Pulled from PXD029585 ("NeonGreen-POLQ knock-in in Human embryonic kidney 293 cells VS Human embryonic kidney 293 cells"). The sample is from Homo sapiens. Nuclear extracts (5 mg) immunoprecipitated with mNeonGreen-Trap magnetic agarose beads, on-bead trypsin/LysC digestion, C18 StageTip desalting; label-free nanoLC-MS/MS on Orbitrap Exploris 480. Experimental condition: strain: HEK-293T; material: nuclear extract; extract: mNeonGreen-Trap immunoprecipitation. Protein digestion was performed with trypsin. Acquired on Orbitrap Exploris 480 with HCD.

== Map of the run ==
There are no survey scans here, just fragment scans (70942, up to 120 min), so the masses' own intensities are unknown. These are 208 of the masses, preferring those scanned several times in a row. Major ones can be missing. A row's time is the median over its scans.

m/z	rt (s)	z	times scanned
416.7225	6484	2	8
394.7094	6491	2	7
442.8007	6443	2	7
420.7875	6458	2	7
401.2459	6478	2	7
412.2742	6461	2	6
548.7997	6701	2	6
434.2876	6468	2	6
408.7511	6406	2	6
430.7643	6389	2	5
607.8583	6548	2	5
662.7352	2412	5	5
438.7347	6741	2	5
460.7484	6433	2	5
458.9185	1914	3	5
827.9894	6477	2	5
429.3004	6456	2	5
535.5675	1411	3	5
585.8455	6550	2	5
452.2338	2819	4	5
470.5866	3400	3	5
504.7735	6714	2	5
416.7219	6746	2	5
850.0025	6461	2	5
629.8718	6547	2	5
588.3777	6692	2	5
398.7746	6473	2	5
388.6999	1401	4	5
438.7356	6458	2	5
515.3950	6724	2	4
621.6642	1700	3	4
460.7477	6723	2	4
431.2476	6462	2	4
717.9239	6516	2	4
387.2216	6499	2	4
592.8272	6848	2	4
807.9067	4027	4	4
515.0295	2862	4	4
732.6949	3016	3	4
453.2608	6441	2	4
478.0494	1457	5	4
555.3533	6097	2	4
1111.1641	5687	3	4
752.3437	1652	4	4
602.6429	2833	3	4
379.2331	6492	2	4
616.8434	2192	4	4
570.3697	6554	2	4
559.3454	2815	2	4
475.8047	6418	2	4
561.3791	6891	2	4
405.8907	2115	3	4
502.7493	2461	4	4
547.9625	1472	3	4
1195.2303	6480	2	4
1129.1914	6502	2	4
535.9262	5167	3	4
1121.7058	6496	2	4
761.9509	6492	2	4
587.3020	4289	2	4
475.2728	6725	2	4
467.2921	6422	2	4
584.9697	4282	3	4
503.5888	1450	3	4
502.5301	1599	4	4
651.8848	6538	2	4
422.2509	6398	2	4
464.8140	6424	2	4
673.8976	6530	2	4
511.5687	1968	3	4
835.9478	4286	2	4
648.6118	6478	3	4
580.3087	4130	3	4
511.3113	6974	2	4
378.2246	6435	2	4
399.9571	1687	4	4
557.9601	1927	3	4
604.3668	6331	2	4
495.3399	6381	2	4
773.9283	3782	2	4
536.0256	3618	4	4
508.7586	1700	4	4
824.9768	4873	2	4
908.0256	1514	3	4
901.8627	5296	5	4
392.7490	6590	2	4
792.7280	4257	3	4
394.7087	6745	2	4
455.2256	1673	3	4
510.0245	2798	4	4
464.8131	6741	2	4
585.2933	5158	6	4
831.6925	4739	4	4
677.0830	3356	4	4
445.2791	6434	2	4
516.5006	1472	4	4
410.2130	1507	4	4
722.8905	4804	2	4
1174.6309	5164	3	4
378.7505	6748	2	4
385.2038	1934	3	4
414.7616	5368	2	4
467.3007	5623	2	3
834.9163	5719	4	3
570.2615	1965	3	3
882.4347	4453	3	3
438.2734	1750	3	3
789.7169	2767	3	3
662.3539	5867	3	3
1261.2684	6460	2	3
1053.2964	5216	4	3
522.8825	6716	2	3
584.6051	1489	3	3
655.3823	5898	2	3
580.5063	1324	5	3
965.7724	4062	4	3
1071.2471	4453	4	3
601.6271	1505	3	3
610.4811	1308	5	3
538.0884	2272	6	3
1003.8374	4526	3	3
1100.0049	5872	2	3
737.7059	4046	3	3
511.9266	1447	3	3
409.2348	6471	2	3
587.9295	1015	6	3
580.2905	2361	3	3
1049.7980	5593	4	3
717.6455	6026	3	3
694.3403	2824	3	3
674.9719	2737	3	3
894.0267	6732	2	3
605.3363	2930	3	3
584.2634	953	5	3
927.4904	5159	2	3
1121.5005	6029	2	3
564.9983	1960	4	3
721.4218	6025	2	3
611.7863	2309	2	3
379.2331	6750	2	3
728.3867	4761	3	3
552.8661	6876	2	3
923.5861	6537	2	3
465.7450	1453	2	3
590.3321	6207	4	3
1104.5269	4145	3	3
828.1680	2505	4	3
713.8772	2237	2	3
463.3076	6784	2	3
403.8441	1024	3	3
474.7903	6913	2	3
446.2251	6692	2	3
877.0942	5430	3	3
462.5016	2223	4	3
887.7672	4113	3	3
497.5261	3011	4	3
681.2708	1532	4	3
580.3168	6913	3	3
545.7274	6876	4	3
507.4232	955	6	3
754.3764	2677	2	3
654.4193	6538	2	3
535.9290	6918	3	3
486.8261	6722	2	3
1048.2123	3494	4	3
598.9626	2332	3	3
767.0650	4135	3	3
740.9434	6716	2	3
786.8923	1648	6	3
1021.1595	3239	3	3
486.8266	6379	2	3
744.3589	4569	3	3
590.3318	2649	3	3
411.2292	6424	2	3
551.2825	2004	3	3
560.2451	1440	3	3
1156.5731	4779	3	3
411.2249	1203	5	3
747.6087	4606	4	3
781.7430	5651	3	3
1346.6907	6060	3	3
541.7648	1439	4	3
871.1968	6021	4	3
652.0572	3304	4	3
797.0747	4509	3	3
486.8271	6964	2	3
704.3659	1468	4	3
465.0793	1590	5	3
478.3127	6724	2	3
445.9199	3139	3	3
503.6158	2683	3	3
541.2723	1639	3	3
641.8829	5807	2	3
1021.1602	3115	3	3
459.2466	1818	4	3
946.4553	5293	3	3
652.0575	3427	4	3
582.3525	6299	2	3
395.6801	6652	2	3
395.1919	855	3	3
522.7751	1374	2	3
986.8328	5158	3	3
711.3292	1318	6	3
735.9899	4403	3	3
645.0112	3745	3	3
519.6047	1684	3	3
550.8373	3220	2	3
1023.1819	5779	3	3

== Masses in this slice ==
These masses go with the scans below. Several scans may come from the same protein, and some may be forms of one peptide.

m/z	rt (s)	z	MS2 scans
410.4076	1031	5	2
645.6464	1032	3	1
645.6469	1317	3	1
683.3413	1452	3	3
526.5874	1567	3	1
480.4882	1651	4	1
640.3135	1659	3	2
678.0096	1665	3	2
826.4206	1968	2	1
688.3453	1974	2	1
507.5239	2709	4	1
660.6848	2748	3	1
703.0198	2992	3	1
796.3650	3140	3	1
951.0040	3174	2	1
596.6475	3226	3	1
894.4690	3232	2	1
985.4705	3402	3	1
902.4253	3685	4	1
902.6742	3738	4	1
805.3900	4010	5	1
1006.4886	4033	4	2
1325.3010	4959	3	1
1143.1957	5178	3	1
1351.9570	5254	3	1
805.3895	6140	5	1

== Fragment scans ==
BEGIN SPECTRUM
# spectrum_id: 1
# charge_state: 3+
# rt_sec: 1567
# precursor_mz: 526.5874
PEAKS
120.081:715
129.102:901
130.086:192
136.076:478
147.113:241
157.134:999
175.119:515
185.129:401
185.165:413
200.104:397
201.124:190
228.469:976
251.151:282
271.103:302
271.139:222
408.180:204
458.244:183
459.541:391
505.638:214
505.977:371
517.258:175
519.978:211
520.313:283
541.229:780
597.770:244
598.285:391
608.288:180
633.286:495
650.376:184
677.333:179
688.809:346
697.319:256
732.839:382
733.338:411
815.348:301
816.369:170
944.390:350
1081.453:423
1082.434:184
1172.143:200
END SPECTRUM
Sequence: LAQALHEMREQHD
Match confidence: near certain
Source protein: Lamin-B1 (LMNB1, P20700)
Assigned peaks: 271.103 y2; 815.348 y6; 408.180 y6^2; 944.390 y7; 1081.453 y8; 541.229 y8^2; 597.770 y9^2; 633.286 y10^2; 697.319 y11^2; 732.839 y12^2; 185.129 b2; 688.809 y11-NH3^2; 157.134 a2; 271.139 int AQA; 733.338 y12^2 13C

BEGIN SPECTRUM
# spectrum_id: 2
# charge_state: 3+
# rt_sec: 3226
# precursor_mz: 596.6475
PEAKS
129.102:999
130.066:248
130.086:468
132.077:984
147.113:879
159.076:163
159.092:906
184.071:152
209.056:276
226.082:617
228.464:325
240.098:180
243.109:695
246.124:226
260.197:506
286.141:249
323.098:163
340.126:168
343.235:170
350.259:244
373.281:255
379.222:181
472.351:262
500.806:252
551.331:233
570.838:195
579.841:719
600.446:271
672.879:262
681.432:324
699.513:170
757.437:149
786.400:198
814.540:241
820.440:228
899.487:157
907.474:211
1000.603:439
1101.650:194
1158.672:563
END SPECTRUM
Sequence: NQNSWGTGEDVKVILK
Match confidence: near certain
Source protein: Lamin-B1 (LMNB1, P20700)
Assigned peaks: 147.113 y1; 260.197 y2; 373.281 y3; 472.351 y4; 600.446 y5; 699.513 y6; 350.259 y6^2; 814.540 y7; 1000.603 y9; 500.806 y9^2; 1101.650 y10; 551.331 y10^2; 1158.672 y11; 579.841 y11^2; 672.879 y12^2; 243.109 b2; 129.102 y1-H2O; 130.086 y1-NH3; 570.838 y11-H2O^2; 226.082 b2-NH3; 340.126 b3-NH3; 159.076 int GT; 159.092 W immonium

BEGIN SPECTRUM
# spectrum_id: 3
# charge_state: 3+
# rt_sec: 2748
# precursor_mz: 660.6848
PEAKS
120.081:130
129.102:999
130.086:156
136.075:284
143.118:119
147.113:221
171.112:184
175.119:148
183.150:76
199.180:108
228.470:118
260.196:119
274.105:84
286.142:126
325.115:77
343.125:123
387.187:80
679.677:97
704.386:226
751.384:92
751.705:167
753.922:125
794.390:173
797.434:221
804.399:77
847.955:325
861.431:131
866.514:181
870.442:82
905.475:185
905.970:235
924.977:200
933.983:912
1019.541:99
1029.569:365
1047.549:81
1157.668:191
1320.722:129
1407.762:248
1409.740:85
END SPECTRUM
Sequence: IGDTSVSYKYTSRYVLK
Match confidence: near certain
Source protein: Lamin-B1 (LMNB1, P20700)
Assigned peaks: 147.113 y1; 260.196 y2; 866.514 y7; 1029.569 y8; 1157.668 y9; 1320.722 y10; 1407.762 y11; 704.386 y11^2; 753.922 y12^2; 797.434 y13^2; 847.955 y14^2; 905.475 y15^2; 933.983 y16^2; 171.112 b2; 286.142 b3; 387.187 b4; 129.102 y1-H2O; 130.086 y1-NH3; 924.977 y16-H2O^2; 143.118 a2; 274.105 int GDT; 136.075 Y immonium; 905.970 y15^2 13C

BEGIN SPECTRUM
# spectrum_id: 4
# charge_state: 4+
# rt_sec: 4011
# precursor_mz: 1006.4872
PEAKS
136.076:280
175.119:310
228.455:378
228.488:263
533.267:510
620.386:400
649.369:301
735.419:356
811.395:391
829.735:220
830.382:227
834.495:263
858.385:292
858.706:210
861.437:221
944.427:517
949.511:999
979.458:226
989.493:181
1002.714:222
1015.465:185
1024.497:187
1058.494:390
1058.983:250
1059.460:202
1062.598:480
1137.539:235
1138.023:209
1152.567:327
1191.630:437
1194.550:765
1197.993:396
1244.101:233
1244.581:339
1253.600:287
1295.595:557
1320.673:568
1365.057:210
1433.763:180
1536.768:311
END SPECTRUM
Sequence: RVDVEESEASSSVSISHSASATGNVCIEEIDVDGKFIR
Match confidence: very likely
Source protein: Lamin-B1 (LMNB1, P20700)
Assigned peaks: 175.119 y1; 620.386 y5; 735.419 y6; 834.495 y7; 949.511 y8; 1062.598 y9; 1191.630 y10; 1320.673 y11; 1433.763 y12; 1536.768 y13; 944.427 b8; 1015.465 b9; 979.458 b19^2; 1058.494 b21^2; 1137.539 b23^2; 1194.550 b24^2; 1244.101 b25^2; 829.735 b25^3; 1295.595 b26^2; 1024.497 y19-H2O^2

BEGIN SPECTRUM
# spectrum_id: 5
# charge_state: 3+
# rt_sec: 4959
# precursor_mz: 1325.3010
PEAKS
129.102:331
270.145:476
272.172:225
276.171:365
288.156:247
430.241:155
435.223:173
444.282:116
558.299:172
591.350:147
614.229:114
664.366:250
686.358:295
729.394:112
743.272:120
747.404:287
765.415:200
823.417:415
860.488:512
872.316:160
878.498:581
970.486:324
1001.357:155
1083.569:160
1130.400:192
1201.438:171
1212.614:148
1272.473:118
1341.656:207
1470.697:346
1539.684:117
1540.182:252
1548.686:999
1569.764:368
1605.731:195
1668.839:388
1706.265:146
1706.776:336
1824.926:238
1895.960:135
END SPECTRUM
Sequence: STVFKTTIPEEEEEEEEAAGVVVEEELFHQQGTPR
Match confidence: near certain
Source protein: Lamin-B1 (LMNB1, P20700)
Assigned peaks: 272.172 y2; 430.241 y4; 558.299 y5; 686.358 y6; 823.417 y7; 970.486 y8; 1083.569 y9; 1212.614 y10; 1341.656 y11; 1470.697 y12; 1569.764 y13; 1668.839 y14; 1824.926 y16; 1895.960 y17; 288.156 b3; 435.223 b4; 664.366 b6; 765.415 b7; 878.498 b8; 1539.684 y27-H2O^2; 1540.182 y27-NH3^2; 270.145 b3-H2O; 747.404 b7-H2O; 860.488 b8-H2O; 276.171 int FK; 444.282 int KTTI; 614.229 int PEEEE; 743.272 int PEEEEE

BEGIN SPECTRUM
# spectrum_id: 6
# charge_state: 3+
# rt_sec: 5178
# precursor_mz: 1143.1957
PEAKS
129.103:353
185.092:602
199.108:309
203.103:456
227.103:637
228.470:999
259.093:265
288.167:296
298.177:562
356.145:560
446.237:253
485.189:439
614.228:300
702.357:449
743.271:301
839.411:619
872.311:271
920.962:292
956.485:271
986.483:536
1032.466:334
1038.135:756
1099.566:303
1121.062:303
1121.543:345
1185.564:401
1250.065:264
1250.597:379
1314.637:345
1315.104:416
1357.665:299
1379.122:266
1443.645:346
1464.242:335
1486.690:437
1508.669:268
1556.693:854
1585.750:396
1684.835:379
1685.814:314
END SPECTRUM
Sequence: TTIPEEEEEEEEAAGVVVEEELFHQQGTP[+15.9949]R
Match confidence: likely
Source protein: Lamin-B1 (LMNB1, P20700), if the peptide is right
Assigned peaks: 288.167 y2; 446.237 y4; 702.357 y6; 839.411 y7; 986.483 y8; 1099.566 y9; 1357.665 y11; 1486.690 y12; 1585.750 y13; 1684.835 y14; 920.962 y16^2; 956.485 y17^2; 1121.062 y20^2; 1185.564 y21^2; 1250.065 y22^2; 1379.122 y24^2; 1443.645 y25^2; 1556.693 y27^2; 1038.135 y27^3; 203.103 b2; 185.092 b2-H2O; 298.177 b3-H2O; 199.108 int PE-CO; 227.103 int PE; 259.093 int EE; 356.145 int PEE; 485.189 int PEEE; 614.228 int PEEEE; 743.271 int PEEEEE

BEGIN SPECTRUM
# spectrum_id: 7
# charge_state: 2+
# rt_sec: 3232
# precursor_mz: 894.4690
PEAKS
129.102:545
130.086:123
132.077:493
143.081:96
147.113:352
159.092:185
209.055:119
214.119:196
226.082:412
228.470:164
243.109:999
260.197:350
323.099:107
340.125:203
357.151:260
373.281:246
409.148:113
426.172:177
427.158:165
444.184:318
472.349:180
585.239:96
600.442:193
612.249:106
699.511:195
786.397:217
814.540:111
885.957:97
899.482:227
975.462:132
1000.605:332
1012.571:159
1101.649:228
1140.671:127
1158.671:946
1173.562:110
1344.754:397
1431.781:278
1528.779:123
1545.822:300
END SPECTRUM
The same neutral mass as scan 2, at another charge and at about the same time. Shared peaks include that scan's y3, y4, y5, y6, y7, y9, y10 and y11.
Sequence: NQNSWGTGEDVKVILK
Match confidence: near certain
Source protein: Lamin-B1 (LMNB1, P20700)
Assigned peaks: 147.113 y1; 260.197 y2; 373.281 y3; 472.349 y4; 600.442 y5; 699.511 y6; 814.540 y7; 1000.605 y9; 1101.649 y10; 1158.671 y11; 1344.754 y12; 1431.781 y13; 1545.822 y14; 243.109 b2; 357.151 b3; 444.184 b4; 129.102 y1-H2O; 130.086 y1-NH3; 1140.671 y11-H2O; 226.082 b2-NH3; 340.125 b3-NH3; 426.172 b4-H2O; 427.158 b4-NH3; 612.249 b5-H2O; 885.957 precursor-NH3^2; 159.092 W immonium

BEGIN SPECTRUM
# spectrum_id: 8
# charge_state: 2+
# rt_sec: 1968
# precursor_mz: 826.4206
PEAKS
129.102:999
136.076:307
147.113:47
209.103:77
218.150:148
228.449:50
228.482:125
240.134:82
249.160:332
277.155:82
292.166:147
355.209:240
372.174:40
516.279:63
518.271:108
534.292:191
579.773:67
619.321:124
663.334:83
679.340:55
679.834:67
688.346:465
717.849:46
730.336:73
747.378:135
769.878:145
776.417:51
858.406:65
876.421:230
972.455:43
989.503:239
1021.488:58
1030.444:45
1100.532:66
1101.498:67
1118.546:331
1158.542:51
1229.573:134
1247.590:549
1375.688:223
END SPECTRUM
Sequence: LYKEELEQTYHAK
Match confidence: near certain
Source protein: Lamin-B1 (LMNB1, P20700)
Assigned peaks: 147.113 y1; 218.150 y2; 355.209 y3; 518.271 y4; 619.321 y5; 747.378 y6; 876.421 y7; 989.503 y8; 1118.546 y9; 1247.590 y10; 1375.688 y11; 688.346 y11^2; 769.878 y12^2; 277.155 b2; 534.292 b4; 663.334 b5; 776.417 b6; 717.849 b11^2; 129.102 y1-H2O; 858.406 y7-H2O; 1100.532 y9-H2O; 1229.573 y10-H2O; 679.340 y11-H2O^2; 679.834 y11-NH3^2; 516.279 b4-H2O; 249.160 a2; 209.103 int HA; 292.166 int YK; 372.174 int EEL; 136.076 Y immonium

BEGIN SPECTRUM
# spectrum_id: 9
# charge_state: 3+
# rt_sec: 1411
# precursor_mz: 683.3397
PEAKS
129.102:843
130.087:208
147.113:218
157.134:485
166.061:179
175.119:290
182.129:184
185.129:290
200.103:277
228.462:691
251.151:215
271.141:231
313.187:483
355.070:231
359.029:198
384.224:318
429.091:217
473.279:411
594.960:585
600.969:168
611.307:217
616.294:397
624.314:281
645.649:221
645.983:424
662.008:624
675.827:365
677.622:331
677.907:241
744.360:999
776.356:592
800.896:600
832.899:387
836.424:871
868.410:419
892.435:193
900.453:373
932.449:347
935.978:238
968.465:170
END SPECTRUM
Against scan 1, the neutral mass is about 470.26 Da heavier. The peaks in common include that scan's b2. Shifted by that mass, divided by the ion's charge: that scan's y8^2 to 776.356 (y12^2 here), y9^2 to 832.899 (y13^2 here), y10^2 to 868.410 (y14^2 here), y11^2 to 932.449 (y15^2 here).
Sequence: LAQALHEM[+15.9949]REQHDAQVR
Match confidence: very likely
Source protein: Lamin-B1 (LMNB1, P20700)
Assigned peaks: 175.119 y1; 473.279 y4; 776.356 y12^2; 832.899 y13^2; 868.410 y14^2; 932.449 y15^2; 645.649 y16^3; 185.129 b2; 313.187 b3; 384.224 b4; 744.360 y12-CH4SO^2; 800.896 y13-CH4SO^2; 836.424 y14-CH4SO^2; 900.453 y15-CH4SO^2; 892.435 b8-H2O; 157.134 a2; 662.008 precursor-CH4SO^3; 271.141 int AQA; 645.983 y16^3 13C

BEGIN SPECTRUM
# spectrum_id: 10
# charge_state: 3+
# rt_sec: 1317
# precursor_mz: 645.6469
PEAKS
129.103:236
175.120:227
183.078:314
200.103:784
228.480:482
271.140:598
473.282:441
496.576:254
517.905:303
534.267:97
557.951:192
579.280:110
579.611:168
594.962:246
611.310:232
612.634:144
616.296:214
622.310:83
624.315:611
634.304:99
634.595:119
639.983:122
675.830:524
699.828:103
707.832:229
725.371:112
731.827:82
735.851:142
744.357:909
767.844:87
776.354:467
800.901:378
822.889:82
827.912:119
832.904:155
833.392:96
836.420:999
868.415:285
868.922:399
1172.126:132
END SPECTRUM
Relative to scan 9, this peptide measures about 113.08 Da lighter. Recurring here: scan 9's y1, y4, y12^2, y13^2 and y14^2. Shifted by that mass: that scan's b3 to 200.103 (b2 here), b4 to 271.140 (b3 here).
Sequence: AQALHEM[+15.9949]REQHDAQVR
Match confidence: very likely
Source protein: Lamin-B1 (LMNB1, P20700)
Assigned peaks: 175.120 y1; 473.282 y4; 725.371 y6; 707.832 y11^2; 776.354 y12^2; 832.904 y13^2; 868.415 y14^2; 579.280 y14^3; 200.103 b2; 271.140 b3; 731.827 b12^2; 634.304 y10-H2O^2; 675.830 y11-CH4SO^2; 744.357 y12-CH4SO^2; 767.844 y12-NH3^2; 800.901 y13-CH4SO^2; 836.420 y14-CH4SO^2; 183.078 b2-NH3; 624.315 precursor-CH4SO^3; 639.983 precursor-NH3^3; 579.611 y14^3 13C; 868.922 y14^2 13C

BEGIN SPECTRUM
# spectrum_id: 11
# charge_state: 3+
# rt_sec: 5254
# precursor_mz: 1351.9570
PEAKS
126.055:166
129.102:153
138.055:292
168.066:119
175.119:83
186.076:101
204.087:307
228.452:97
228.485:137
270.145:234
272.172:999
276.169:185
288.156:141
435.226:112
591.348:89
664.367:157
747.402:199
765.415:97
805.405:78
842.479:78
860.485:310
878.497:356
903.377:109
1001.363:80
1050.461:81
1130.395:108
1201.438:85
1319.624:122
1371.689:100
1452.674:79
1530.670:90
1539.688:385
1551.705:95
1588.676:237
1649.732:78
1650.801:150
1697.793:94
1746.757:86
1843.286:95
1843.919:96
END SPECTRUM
Against scan 5, this peptide measures about 79.97 Da heavier. Shared peaks include that scan's b3, b4, b6, b7, b8 and y2. Moved by the same mass: scan 5's y7 to 903.377, y8 to 1050.461, y13 to 1649.732.
Sequence: STVFKTTIPEEEEEEEEAAGVVVEEELFHQQGT[+79.9663]PR
Match confidence: very likely
Source protein: Lamin-B1 (LMNB1, P20700)
Assigned peaks: 175.119 y1; 272.172 y2; 903.377 y7; 1050.461 y8; 1649.732 y13; 1588.676 y27^2; 288.156 b3; 435.226 b4; 664.367 b6; 765.415 b7; 878.497 b8; 805.405 y7-H3PO4; 1452.674 y12-H3PO4; 1539.688 y27-H3PO4^2; 270.145 b3-H2O; 747.402 b7-H2O; 860.485 b8-H2O; 276.169 int FK

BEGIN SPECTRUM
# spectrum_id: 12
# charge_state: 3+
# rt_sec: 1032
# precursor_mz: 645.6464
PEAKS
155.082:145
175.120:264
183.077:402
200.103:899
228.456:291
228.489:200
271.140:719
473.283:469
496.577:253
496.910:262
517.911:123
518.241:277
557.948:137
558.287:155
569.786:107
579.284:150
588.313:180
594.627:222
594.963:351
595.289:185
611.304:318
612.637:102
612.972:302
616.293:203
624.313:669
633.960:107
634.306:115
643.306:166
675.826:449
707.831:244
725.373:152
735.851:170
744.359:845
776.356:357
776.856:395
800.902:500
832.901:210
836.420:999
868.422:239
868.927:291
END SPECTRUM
The same precursor as scan 10, but 5 min earlier. Recurring here: scan 10's y1, y4, y6, y11^2, y12^2, y13^2, y14^2 and y14^3.
Sequence: AQALHEM[+15.9949]REQHDAQVR
Match confidence: near certain
Source protein: Lamin-B1 (LMNB1, P20700)
Assigned peaks: 175.120 y1; 473.283 y4; 588.313 y5; 725.373 y6; 569.786 y9^2; 643.306 y10^2; 707.831 y11^2; 776.356 y12^2; 832.901 y13^2; 868.422 y14^2; 579.284 y14^3; 200.103 b2; 271.140 b3; 634.306 y10-H2O^2; 675.826 y11-CH4SO^2; 744.359 y12-CH4SO^2; 800.902 y13-CH4SO^2; 836.420 y14-CH4SO^2; 183.077 b2-NH3; 624.313 precursor-CH4SO^3; 776.856 y12^2 13C; 868.927 y14^2 13C

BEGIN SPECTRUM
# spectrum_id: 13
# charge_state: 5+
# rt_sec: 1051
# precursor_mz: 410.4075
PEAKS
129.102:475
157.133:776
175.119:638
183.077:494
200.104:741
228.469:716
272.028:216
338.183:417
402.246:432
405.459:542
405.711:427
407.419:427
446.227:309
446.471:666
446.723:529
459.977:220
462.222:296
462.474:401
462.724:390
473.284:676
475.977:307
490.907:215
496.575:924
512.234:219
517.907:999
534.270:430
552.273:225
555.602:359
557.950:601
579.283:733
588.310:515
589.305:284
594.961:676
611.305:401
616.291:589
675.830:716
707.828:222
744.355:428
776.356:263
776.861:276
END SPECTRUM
The same neutral mass as scan 9, in a different charge state, but 6 min earlier. The peaks in common include that scan's y1, y4 and y12^2.
Sequence: LAQALHEM[+15.9949]REQHDAQVR
Match confidence: near certain
Source protein: Lamin-B1 (LMNB1, P20700)
Assigned peaks: 175.119 y1; 402.246 y3; 473.284 y4; 588.310 y5; 707.828 y11^2; 776.356 y12^2; 517.907 y12^3; 555.602 y13^3; 579.283 y14^3; 675.830 y11-CH4SO^2; 744.355 y12-CH4SO^2; 446.723 b8-H2O^2; 157.133 a2; 776.861 y12^2 13C

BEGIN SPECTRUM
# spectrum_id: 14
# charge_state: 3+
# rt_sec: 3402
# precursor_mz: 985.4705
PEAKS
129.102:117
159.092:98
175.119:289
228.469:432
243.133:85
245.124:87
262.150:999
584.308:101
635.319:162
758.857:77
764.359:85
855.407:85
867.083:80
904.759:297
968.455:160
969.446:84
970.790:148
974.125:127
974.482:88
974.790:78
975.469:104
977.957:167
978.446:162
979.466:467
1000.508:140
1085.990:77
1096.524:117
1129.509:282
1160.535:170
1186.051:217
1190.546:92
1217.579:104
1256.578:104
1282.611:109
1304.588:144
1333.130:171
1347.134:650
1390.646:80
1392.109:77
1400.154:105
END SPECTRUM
Sequence: LENARLSSEMNTSTVNSAREELMESR
Match confidence: very likely
Source protein: Lamin-B1 (LMNB1, P20700)
Assigned peaks: 175.119 y1; 262.150 y2; 635.319 y5; 764.359 y6; 855.407 y15^2; 977.957 y17^2; 1085.990 y19^2; 1129.509 y20^2; 1186.051 y21^2; 904.759 y24^3; 243.133 b2; 584.308 b5; 1000.508 b9; 1160.535 b21^2; 1282.611 b23^2; 1347.134 b24^2; 1390.646 b25^2; 245.124 y2-NH3; 1190.546 y10-NH3; 1304.588 y11-NH3; 969.446 y17-NH3^2; 758.857 b14-H2O^2; 979.466 precursor-H2O^3

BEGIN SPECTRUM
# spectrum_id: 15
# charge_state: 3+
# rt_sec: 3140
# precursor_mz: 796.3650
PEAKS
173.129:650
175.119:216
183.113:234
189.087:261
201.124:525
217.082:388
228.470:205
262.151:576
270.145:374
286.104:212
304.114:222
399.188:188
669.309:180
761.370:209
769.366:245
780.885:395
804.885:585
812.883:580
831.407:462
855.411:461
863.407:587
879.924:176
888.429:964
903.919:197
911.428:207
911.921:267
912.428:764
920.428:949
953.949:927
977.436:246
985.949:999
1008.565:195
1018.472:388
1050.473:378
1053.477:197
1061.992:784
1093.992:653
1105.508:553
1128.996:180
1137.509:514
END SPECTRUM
Sequence: LSSEMNTSTVNSAREELM[+15.9949]ESR
Match confidence: very likely
Close rivals: LSSEM[+15.9949]NTSTVNSAREELMESR [long shot]
Localization is not certain.
Source protein: Lamin-B1 (LMNB1, P20700)
Assigned peaks for the first candidate: 175.119 y1; 262.151 y2; 669.309 y11^2; 769.366 y13^2; 812.883 y14^2; 863.407 y15^2; 920.428 y16^2; 985.949 y17^2; 1093.992 y19^2; 1137.509 y20^2; 201.124 b2; 1050.473 b10; 780.885 y14-CH4SO^2; 831.407 y15-CH4SO^2; 888.429 y16-CH4SO^2; 911.428 y16-H2O^2; 911.921 y16-NH3^2; 953.949 y17-CH4SO^2; 977.436 y17-NH3^2; 1061.992 y19-CH4SO^2; 1105.508 y20-CH4SO^2; 1128.996 y20-NH3^2; 183.113 b2-H2O; 270.145 b3-H2O; 399.188 b4-H2O; 173.129 a2; 189.087 int TS; 217.082 int SE; 286.104 int SSE-H2O; 304.114 int SSE

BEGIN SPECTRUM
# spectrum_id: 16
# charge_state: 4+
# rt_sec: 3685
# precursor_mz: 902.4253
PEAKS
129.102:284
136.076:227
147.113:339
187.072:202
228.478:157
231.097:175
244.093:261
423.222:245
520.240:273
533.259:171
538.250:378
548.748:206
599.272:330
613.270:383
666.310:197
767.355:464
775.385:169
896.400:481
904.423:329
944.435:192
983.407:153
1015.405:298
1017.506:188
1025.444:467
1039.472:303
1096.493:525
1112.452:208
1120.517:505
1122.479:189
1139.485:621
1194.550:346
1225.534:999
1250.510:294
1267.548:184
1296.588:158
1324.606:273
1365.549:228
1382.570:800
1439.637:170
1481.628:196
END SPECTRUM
Compared with scan 4, this peptide measures about 416.25 Da lighter. Recurring here: that scan's b8 and b24^2. Shifted by that mass: scan 4's y8 to 533.259 (y5 here), y10 to 775.385 (y7 here), y11 to 904.423 (y8 here), y12 to 1017.506 (y9 here), y13 to 1120.517 (y10 here).
Sequence: RVDVEESEASSSVSISHSASATGNVCIEEIDVDGK
Match confidence: very likely
Source protein: Lamin-B1 (LMNB1, P20700)
Assigned peaks: 147.113 y1; 533.259 y5; 775.385 y7; 904.423 y8; 1017.506 y9; 1120.517 y10; 1296.588 y26^2; 944.435 b8; 1194.550 b24^2; 129.102 y1-H2O

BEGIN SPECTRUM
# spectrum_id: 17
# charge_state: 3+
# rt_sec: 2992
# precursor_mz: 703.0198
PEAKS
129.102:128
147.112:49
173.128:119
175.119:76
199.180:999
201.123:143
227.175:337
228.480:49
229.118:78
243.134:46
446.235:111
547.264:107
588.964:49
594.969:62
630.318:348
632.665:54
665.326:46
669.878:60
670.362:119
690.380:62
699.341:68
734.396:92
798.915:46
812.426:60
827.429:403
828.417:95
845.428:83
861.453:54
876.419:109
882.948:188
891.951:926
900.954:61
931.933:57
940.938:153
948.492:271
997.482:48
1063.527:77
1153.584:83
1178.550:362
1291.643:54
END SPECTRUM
Sequence: LLEGEEERLKLS[+79.9663]PSPSSR
Match confidence: near certain
Source protein: Lamin-B1 (LMNB1, P20700) (or a close relative)
Assigned peaks: 175.119 y1; 446.235 y4; 630.318 y6; 876.419 y15^2; 940.938 y16^2; 997.482 y17^2; 665.326 y17^3; 227.175 b2; 699.341 y7-H3PO4; 812.426 y8-H3PO4; 669.878 y12-H3PO4^2; 734.396 y13-H3PO4^2; 798.915 y14-H3PO4^2; 827.429 y15-H3PO4^2; 891.951 y16-H3PO4^2; 931.933 y16-H2O^2; 948.492 y17-H3PO4^2; 690.380 b12-H3PO4^2; 199.180 a2; 670.362 precursor-H3PO4^3; 243.134 int LE

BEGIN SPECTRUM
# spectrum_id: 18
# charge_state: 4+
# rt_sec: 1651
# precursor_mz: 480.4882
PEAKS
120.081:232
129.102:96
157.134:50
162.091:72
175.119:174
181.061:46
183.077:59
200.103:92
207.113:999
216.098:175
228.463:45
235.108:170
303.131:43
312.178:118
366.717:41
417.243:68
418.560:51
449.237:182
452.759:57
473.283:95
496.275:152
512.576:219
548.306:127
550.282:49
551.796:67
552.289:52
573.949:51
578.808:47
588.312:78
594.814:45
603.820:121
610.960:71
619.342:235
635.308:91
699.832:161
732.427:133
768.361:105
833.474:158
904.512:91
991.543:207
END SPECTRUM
Compared with scan 12, this peptide measures about 15.99 Da lighter. The peaks in common include that scan's b2, y1, y4 and y5. Moved by the same mass, divided by the ion's charge: scan 12's y10^2 to 635.308, y11^2 to 699.832, y12^2 to 768.361, y14^3 to 573.949.
Sequence: AQALHEMREQHDAQVR
Match confidence: very likely
Source protein: Lamin-B1 (LMNB1, P20700)
Assigned peaks: 175.119 y1; 473.283 y4; 588.312 y5; 635.308 y10^2; 699.832 y11^2; 768.361 y12^2; 512.576 y12^3; 573.949 y14^3; 200.103 b2; 183.077 b2-NH3

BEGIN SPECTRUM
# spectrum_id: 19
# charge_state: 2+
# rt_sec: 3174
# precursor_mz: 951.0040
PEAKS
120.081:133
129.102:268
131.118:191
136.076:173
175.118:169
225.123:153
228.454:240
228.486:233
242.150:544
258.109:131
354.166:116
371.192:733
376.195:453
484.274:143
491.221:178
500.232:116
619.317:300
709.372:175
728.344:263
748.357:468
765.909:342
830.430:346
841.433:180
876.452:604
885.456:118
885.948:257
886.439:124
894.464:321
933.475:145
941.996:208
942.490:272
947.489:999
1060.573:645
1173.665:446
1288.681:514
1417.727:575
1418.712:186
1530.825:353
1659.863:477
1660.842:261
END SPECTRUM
Sequence: IQELEDLLAKEKDNSR
Match confidence: near certain
Source protein: Lamin-B1 (LMNB1, P20700)
Assigned peaks: 175.118 y1; 376.195 y3; 491.221 y4; 619.317 y5; 748.357 y6; 876.452 y7; 947.489 y8; 1060.573 y9; 1173.665 y10; 1288.681 y11; 1417.727 y12; 709.372 y12^2; 1530.825 y13; 765.909 y13^2; 1659.863 y14; 830.430 y14^2; 894.464 y15^2; 242.150 b2; 371.192 b3; 484.274 b4; 728.344 b6; 841.433 b7; 885.456 y15-H2O^2; 885.948 y15-NH3^2; 225.123 b2-NH3; 354.166 b3-NH3; 941.996 precursor-H2O^2; 942.490 precursor-NH3^2; 258.109 int QE; 500.232 int QELE

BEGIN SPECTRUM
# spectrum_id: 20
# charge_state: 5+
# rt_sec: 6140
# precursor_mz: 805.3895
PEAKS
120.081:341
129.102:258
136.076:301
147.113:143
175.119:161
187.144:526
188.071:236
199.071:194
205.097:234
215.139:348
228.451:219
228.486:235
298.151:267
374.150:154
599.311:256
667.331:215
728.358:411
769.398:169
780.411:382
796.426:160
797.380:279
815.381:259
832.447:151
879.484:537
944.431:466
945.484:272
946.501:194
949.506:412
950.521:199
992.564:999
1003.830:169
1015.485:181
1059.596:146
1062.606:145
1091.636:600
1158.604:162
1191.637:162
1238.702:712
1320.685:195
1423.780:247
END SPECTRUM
The same neutral mass as scan 4, at another charge, but 35 min later. The peaks in common include that scan's b8, b9, y1, y8, y9, y10 and y11.
Sequence: RVDVEESEASSSVSISHSASATGNVCIEEIDVDGKFIR
Match confidence: very likely
Source protein: Lamin-B1 (LMNB1, P20700)
Assigned peaks: 175.119 y1; 949.506 y8; 1062.606 y9; 1191.637 y10; 1320.685 y11; 945.484 y27^3; 599.311 b5; 728.358 b6; 815.381 b7; 944.431 b8; 1015.485 b9; 120.081 b2-NH3^2; 797.380 b7-H2O; 374.150 int GNVC

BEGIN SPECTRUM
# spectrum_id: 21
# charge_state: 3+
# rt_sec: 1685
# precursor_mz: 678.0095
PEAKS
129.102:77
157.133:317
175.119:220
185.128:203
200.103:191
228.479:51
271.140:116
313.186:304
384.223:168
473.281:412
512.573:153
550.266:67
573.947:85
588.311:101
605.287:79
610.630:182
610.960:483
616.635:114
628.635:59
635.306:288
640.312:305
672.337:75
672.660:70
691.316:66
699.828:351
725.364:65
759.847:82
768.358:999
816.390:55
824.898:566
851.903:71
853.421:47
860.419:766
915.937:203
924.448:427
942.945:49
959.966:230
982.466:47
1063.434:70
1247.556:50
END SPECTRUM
Compared with scan 9, the neutral mass is about 15.99 Da lighter. Recurring here: that scan's b2, b3, b4, y1 and y4. Moved by the same mass, divided by the ion's charge: that scan's y12^2 to 768.358, y13^2 to 824.898, y14^2 to 860.419, y15^2 to 924.448, y16^3 to 640.312.
Sequence: LAQALHEMREQHDAQVR
Match confidence: near certain
Source protein: Lamin-B1 (LMNB1, P20700)
Assigned peaks: 175.119 y1; 473.281 y4; 588.311 y5; 725.364 y6; 853.421 y7; 982.466 y8; 635.306 y10^2; 699.828 y11^2; 768.358 y12^2; 824.898 y13^2; 860.419 y14^2; 573.947 y14^3; 924.448 y15^2; 616.635 y15^3; 959.966 y16^2; 640.312 y16^3; 185.128 b2; 313.186 b3; 384.223 b4; 691.316 y11-NH3^2; 759.847 y12-NH3^2; 816.390 y13-NH3^2; 851.903 y14-NH3^2; 915.937 y15-NH3^2; 157.133 a2; 672.337 precursor-NH3^3; 200.103 int AQ; 271.140 int AQA

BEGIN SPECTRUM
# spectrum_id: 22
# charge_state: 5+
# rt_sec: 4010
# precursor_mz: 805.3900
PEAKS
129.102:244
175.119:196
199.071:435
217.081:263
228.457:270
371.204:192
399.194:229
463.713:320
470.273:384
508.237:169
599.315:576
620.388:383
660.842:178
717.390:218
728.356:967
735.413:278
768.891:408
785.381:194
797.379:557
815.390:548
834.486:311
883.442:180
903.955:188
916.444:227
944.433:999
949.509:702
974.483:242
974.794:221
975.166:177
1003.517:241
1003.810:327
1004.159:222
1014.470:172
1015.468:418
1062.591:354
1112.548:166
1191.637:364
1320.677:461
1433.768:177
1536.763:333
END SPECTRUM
Same precursor as scan 20, but 36 min earlier. Shared peaks include scan 20's b7, b8, b9, y1, y8, y9, y10 and y11.
Sequence: RVDVEESEASSSVSISHSASATGNVCIEEIDVDGKFIR
Match confidence: near certain
Source protein: Lamin-B1 (LMNB1, P20700)
Assigned peaks: 175.119 y1; 620.388 y5; 735.413 y6; 834.486 y7; 949.509 y8; 1062.591 y9; 1191.637 y10; 1320.677 y11; 660.842 y11^2; 1433.768 y12; 717.390 y12^2; 1536.763 y13; 768.891 y13^2; 903.955 y16^2; 1112.548 y21^2; 883.442 y25^3; 974.483 y28^3; 371.204 b3; 470.273 b4; 599.315 b5; 728.356 b6; 815.390 b7; 944.433 b8; 1015.468 b9; 508.237 b9^2; 797.379 b7-H2O; 399.194 b7-H2O^2; 463.713 b8-H2O^2; 1014.470 b20-NH3^2; 199.071 int ES-H2O; 217.081 int ES

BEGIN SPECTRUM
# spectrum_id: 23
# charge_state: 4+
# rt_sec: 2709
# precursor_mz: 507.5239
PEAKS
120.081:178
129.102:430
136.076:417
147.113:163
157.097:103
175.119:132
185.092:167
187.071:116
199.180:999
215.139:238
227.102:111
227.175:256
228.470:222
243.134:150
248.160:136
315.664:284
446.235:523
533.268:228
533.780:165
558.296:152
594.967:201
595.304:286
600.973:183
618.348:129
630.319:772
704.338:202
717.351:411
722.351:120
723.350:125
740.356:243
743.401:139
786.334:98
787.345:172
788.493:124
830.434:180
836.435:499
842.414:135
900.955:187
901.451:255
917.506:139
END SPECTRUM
Compared with scan 17, this peptide measures about 79.97 Da lighter. Shared peaks include that scan's b2, y1, y4 and y6. Moved by the same mass, divided by the ion's charge: scan 17's y15^2 to 836.435, y16^2 to 900.955.
Sequence: LLEGEEERLKLSPSPSSR
Match confidence: near certain
Source protein: Lamin-B1 (LMNB1, P20700) (or a close relative)
Assigned peaks: 175.119 y1; 446.235 y4; 533.268 y5; 630.319 y6; 315.664 y6^2; 717.351 y7; 830.434 y8; 743.401 y13^2; 836.435 y15^2; 900.955 y16^2; 600.973 y16^3; 227.175 b2; 199.180 a2; 157.097 int SP-CO; 185.092 int SP; 187.071 int EG; 215.139 int LE-CO; 243.134 int LE; 901.451 y16^2 13C

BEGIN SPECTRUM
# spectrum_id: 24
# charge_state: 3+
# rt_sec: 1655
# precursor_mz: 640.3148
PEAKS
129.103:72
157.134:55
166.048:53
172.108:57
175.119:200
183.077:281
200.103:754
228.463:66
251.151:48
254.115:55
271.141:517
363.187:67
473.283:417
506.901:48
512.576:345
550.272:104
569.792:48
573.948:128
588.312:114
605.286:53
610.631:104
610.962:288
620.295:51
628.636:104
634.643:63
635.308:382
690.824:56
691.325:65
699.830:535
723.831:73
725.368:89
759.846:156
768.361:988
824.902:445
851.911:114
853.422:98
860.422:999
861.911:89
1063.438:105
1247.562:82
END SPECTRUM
The same neutral mass as scan 18, at another charge and at about the same time. Recurring here: scan 18's b2, y1, y4, y5, y10^2, y11^2, y12^2 and y14^3.
Sequence: AQALHEMREQHDAQVR
Match confidence: near certain
Source protein: Lamin-B1 (LMNB1, P20700)
Assigned peaks: 175.119 y1; 473.283 y4; 588.312 y5; 725.368 y6; 363.187 y6^2; 853.422 y7; 569.792 y9^2; 635.308 y10^2; 699.830 y11^2; 768.361 y12^2; 824.902 y13^2; 550.272 y13^3; 860.422 y14^2; 573.948 y14^3; 200.103 b2; 271.141 b3; 723.831 b12^2; 690.824 y11-H2O^2; 759.846 y12-NH3^2; 851.911 y14-NH3^2; 183.077 b2-NH3; 254.115 b3-NH3; 172.108 a2; 634.643 precursor-NH3^3; 251.151 int LH; 691.325 y11-H2O^2 13C

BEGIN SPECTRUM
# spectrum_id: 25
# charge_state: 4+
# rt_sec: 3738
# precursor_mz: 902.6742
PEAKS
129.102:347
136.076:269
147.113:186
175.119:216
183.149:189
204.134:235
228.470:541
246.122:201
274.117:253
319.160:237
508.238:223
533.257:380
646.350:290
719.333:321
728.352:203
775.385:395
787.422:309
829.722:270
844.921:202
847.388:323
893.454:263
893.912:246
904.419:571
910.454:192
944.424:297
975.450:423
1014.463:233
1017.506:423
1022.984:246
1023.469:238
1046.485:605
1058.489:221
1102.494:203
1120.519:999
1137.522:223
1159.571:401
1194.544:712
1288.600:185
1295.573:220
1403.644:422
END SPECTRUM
Sequence: RVDVEESEASSSVSISHSASATGNVCIEEIDVDGK picked at isotope +1
Match confidence: near certain
Source protein: Lamin-B1 (LMNB1, P20700)
Assigned peaks: 147.113 y1; 204.134 y2; 319.160 y3; 533.257 y5; 646.350 y6; 775.385 y7; 904.419 y8; 1017.506 y9; 1120.519 y10; 1046.485 y31^3; 728.352 b6; 944.424 b8; 508.238 b9^2; 1102.494 b10; 1022.984 b20^2; 1058.489 b21^2; 1137.522 b23^2; 1194.544 b24^2; 829.722 b25^3; 1295.573 b26^2; 129.102 y1-H2O; 1014.463 b20-NH3^2

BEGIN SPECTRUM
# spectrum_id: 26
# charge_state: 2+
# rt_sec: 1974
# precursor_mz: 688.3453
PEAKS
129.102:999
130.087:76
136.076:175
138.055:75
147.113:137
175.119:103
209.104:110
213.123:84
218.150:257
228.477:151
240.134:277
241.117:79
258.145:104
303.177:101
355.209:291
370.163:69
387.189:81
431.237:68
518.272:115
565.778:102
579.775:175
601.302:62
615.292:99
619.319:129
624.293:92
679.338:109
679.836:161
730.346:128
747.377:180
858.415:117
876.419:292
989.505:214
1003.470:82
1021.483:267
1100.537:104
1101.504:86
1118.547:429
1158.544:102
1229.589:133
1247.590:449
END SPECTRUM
Compared with scan 8, the neutral mass is about 276.15 Da lighter. Recurring here: scan 8's y3, y4, y5, y6, y7, y8, y9 and y10. Moved by the same mass, divided by the ion's charge: scan 8's b4 to 258.145 (b2 here), b5 to 387.189 (b3 here), b11^2 to 579.775 (b9^2 here).
Sequence: KEELEQTYHAK
Match confidence: near certain
Source protein: Lamin-B1 (LMNB1, P20700)
Assigned peaks: 147.113 y1; 218.150 y2; 355.209 y3; 518.272 y4; 619.319 y5; 747.377 y6; 876.419 y7; 989.505 y8; 1118.547 y9; 1247.590 y10; 624.293 y10^2; 258.145 b2; 387.189 b3; 858.415 b7; 1021.483 b8; 1158.544 b9; 579.775 b9^2; 1229.589 b10; 615.292 b10^2; 129.102 y1-H2O; 130.087 y1-NH3; 730.346 y6-NH3; 1100.537 y9-H2O; 240.134 b2-H2O; 241.117 b2-NH3; 370.163 b3-NH3; 1003.470 b8-H2O; 679.338 precursor-H2O^2; 679.836 precursor-NH3^2; 209.104 int HA; 136.076 Y immonium

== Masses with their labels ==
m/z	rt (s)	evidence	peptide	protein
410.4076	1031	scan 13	LAQALHEM[+15.9949]REQHDAQVR	LMNB1
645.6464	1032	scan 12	AQALHEM[+15.9949]REQHDAQVR	LMNB1
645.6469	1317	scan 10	AQALHEM[+15.9949]REQHDAQVR	LMNB1
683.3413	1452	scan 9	LAQALHEM[+15.9949]REQHDAQVR	LMNB1
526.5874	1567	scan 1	LAQALHEMREQHD	LMNB1
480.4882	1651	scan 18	AQALHEMREQHDAQVR	LMNB1
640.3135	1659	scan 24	AQALHEMREQHDAQVR	LMNB1
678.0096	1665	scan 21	LAQALHEMREQHDAQVR	LMNB1
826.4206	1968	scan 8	LYKEELEQTYHAK	LMNB1
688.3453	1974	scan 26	KEELEQTYHAK	LMNB1
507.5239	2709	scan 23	LLEGEEERLKLSPSPSSR	LMNB1 (or a close relative)
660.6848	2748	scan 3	IGDTSVSYKYTSRYVLK	LMNB1
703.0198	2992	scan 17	LLEGEEERLKLS[+79.9663]PSPSSR	LMNB1 (or a close relative)
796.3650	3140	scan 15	LSSEMNTSTVNSAREELM[+15.9949]ESR (site uncertain)	LMNB1
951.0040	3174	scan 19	IQELEDLLAKEKDNSR	LMNB1
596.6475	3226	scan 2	NQNSWGTGEDVKVILK	LMNB1
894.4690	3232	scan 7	NQNSWGTGEDVKVILK	LMNB1
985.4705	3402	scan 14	LENARLSSEMNTSTVNSAREELMESR	LMNB1
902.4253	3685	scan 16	RVDVEESEASSSVSISHSASATGNVCIEEIDVDGK	LMNB1
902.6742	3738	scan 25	RVDVEESEASSSVSISHSASATGNVCIEEIDVDGK picked at isotope +1	LMNB1
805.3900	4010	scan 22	RVDVEESEASSSVSISHSASATGNVCIEEIDVDGKFIR	LMNB1
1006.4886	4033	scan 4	RVDVEESEASSSVSISHSASATGNVCIEEIDVDGKFIR	LMNB1
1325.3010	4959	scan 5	STVFKTTIPEEEEEEEEAAGVVVEEELFHQQGTPR	LMNB1
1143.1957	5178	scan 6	TTIPEEEEEEEEAAGVVVEEELFHQQGTP[+15.9949]R (uncertain)	LMNB1, if the peptide is right
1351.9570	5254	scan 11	STVFKTTIPEEEEEEEEAAGVVVEEELFHQQGT[+79.9663]PR	LMNB1
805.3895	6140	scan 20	RVDVEESEASSSVSISHSASATGNVCIEEIDVDGKFIR	LMNB1

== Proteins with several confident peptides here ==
- Scans 1, 2, 3, 4, 5, 7, 8, 9, 10, 11, 12, 13, 14, 15, 16, 17, 18, 19, 20, 21, 22, 23, 24, 25 and 26: 14 peptides of Lamin-B1 (LMNB1, P20700). These scans cover residues 242-297, 321-336, 380-397, 418-455, 475-491, 517-532 and 543-577 of its 586 residues. 1 of the peptides could also come from a close relative. Scan 6 may belong here too.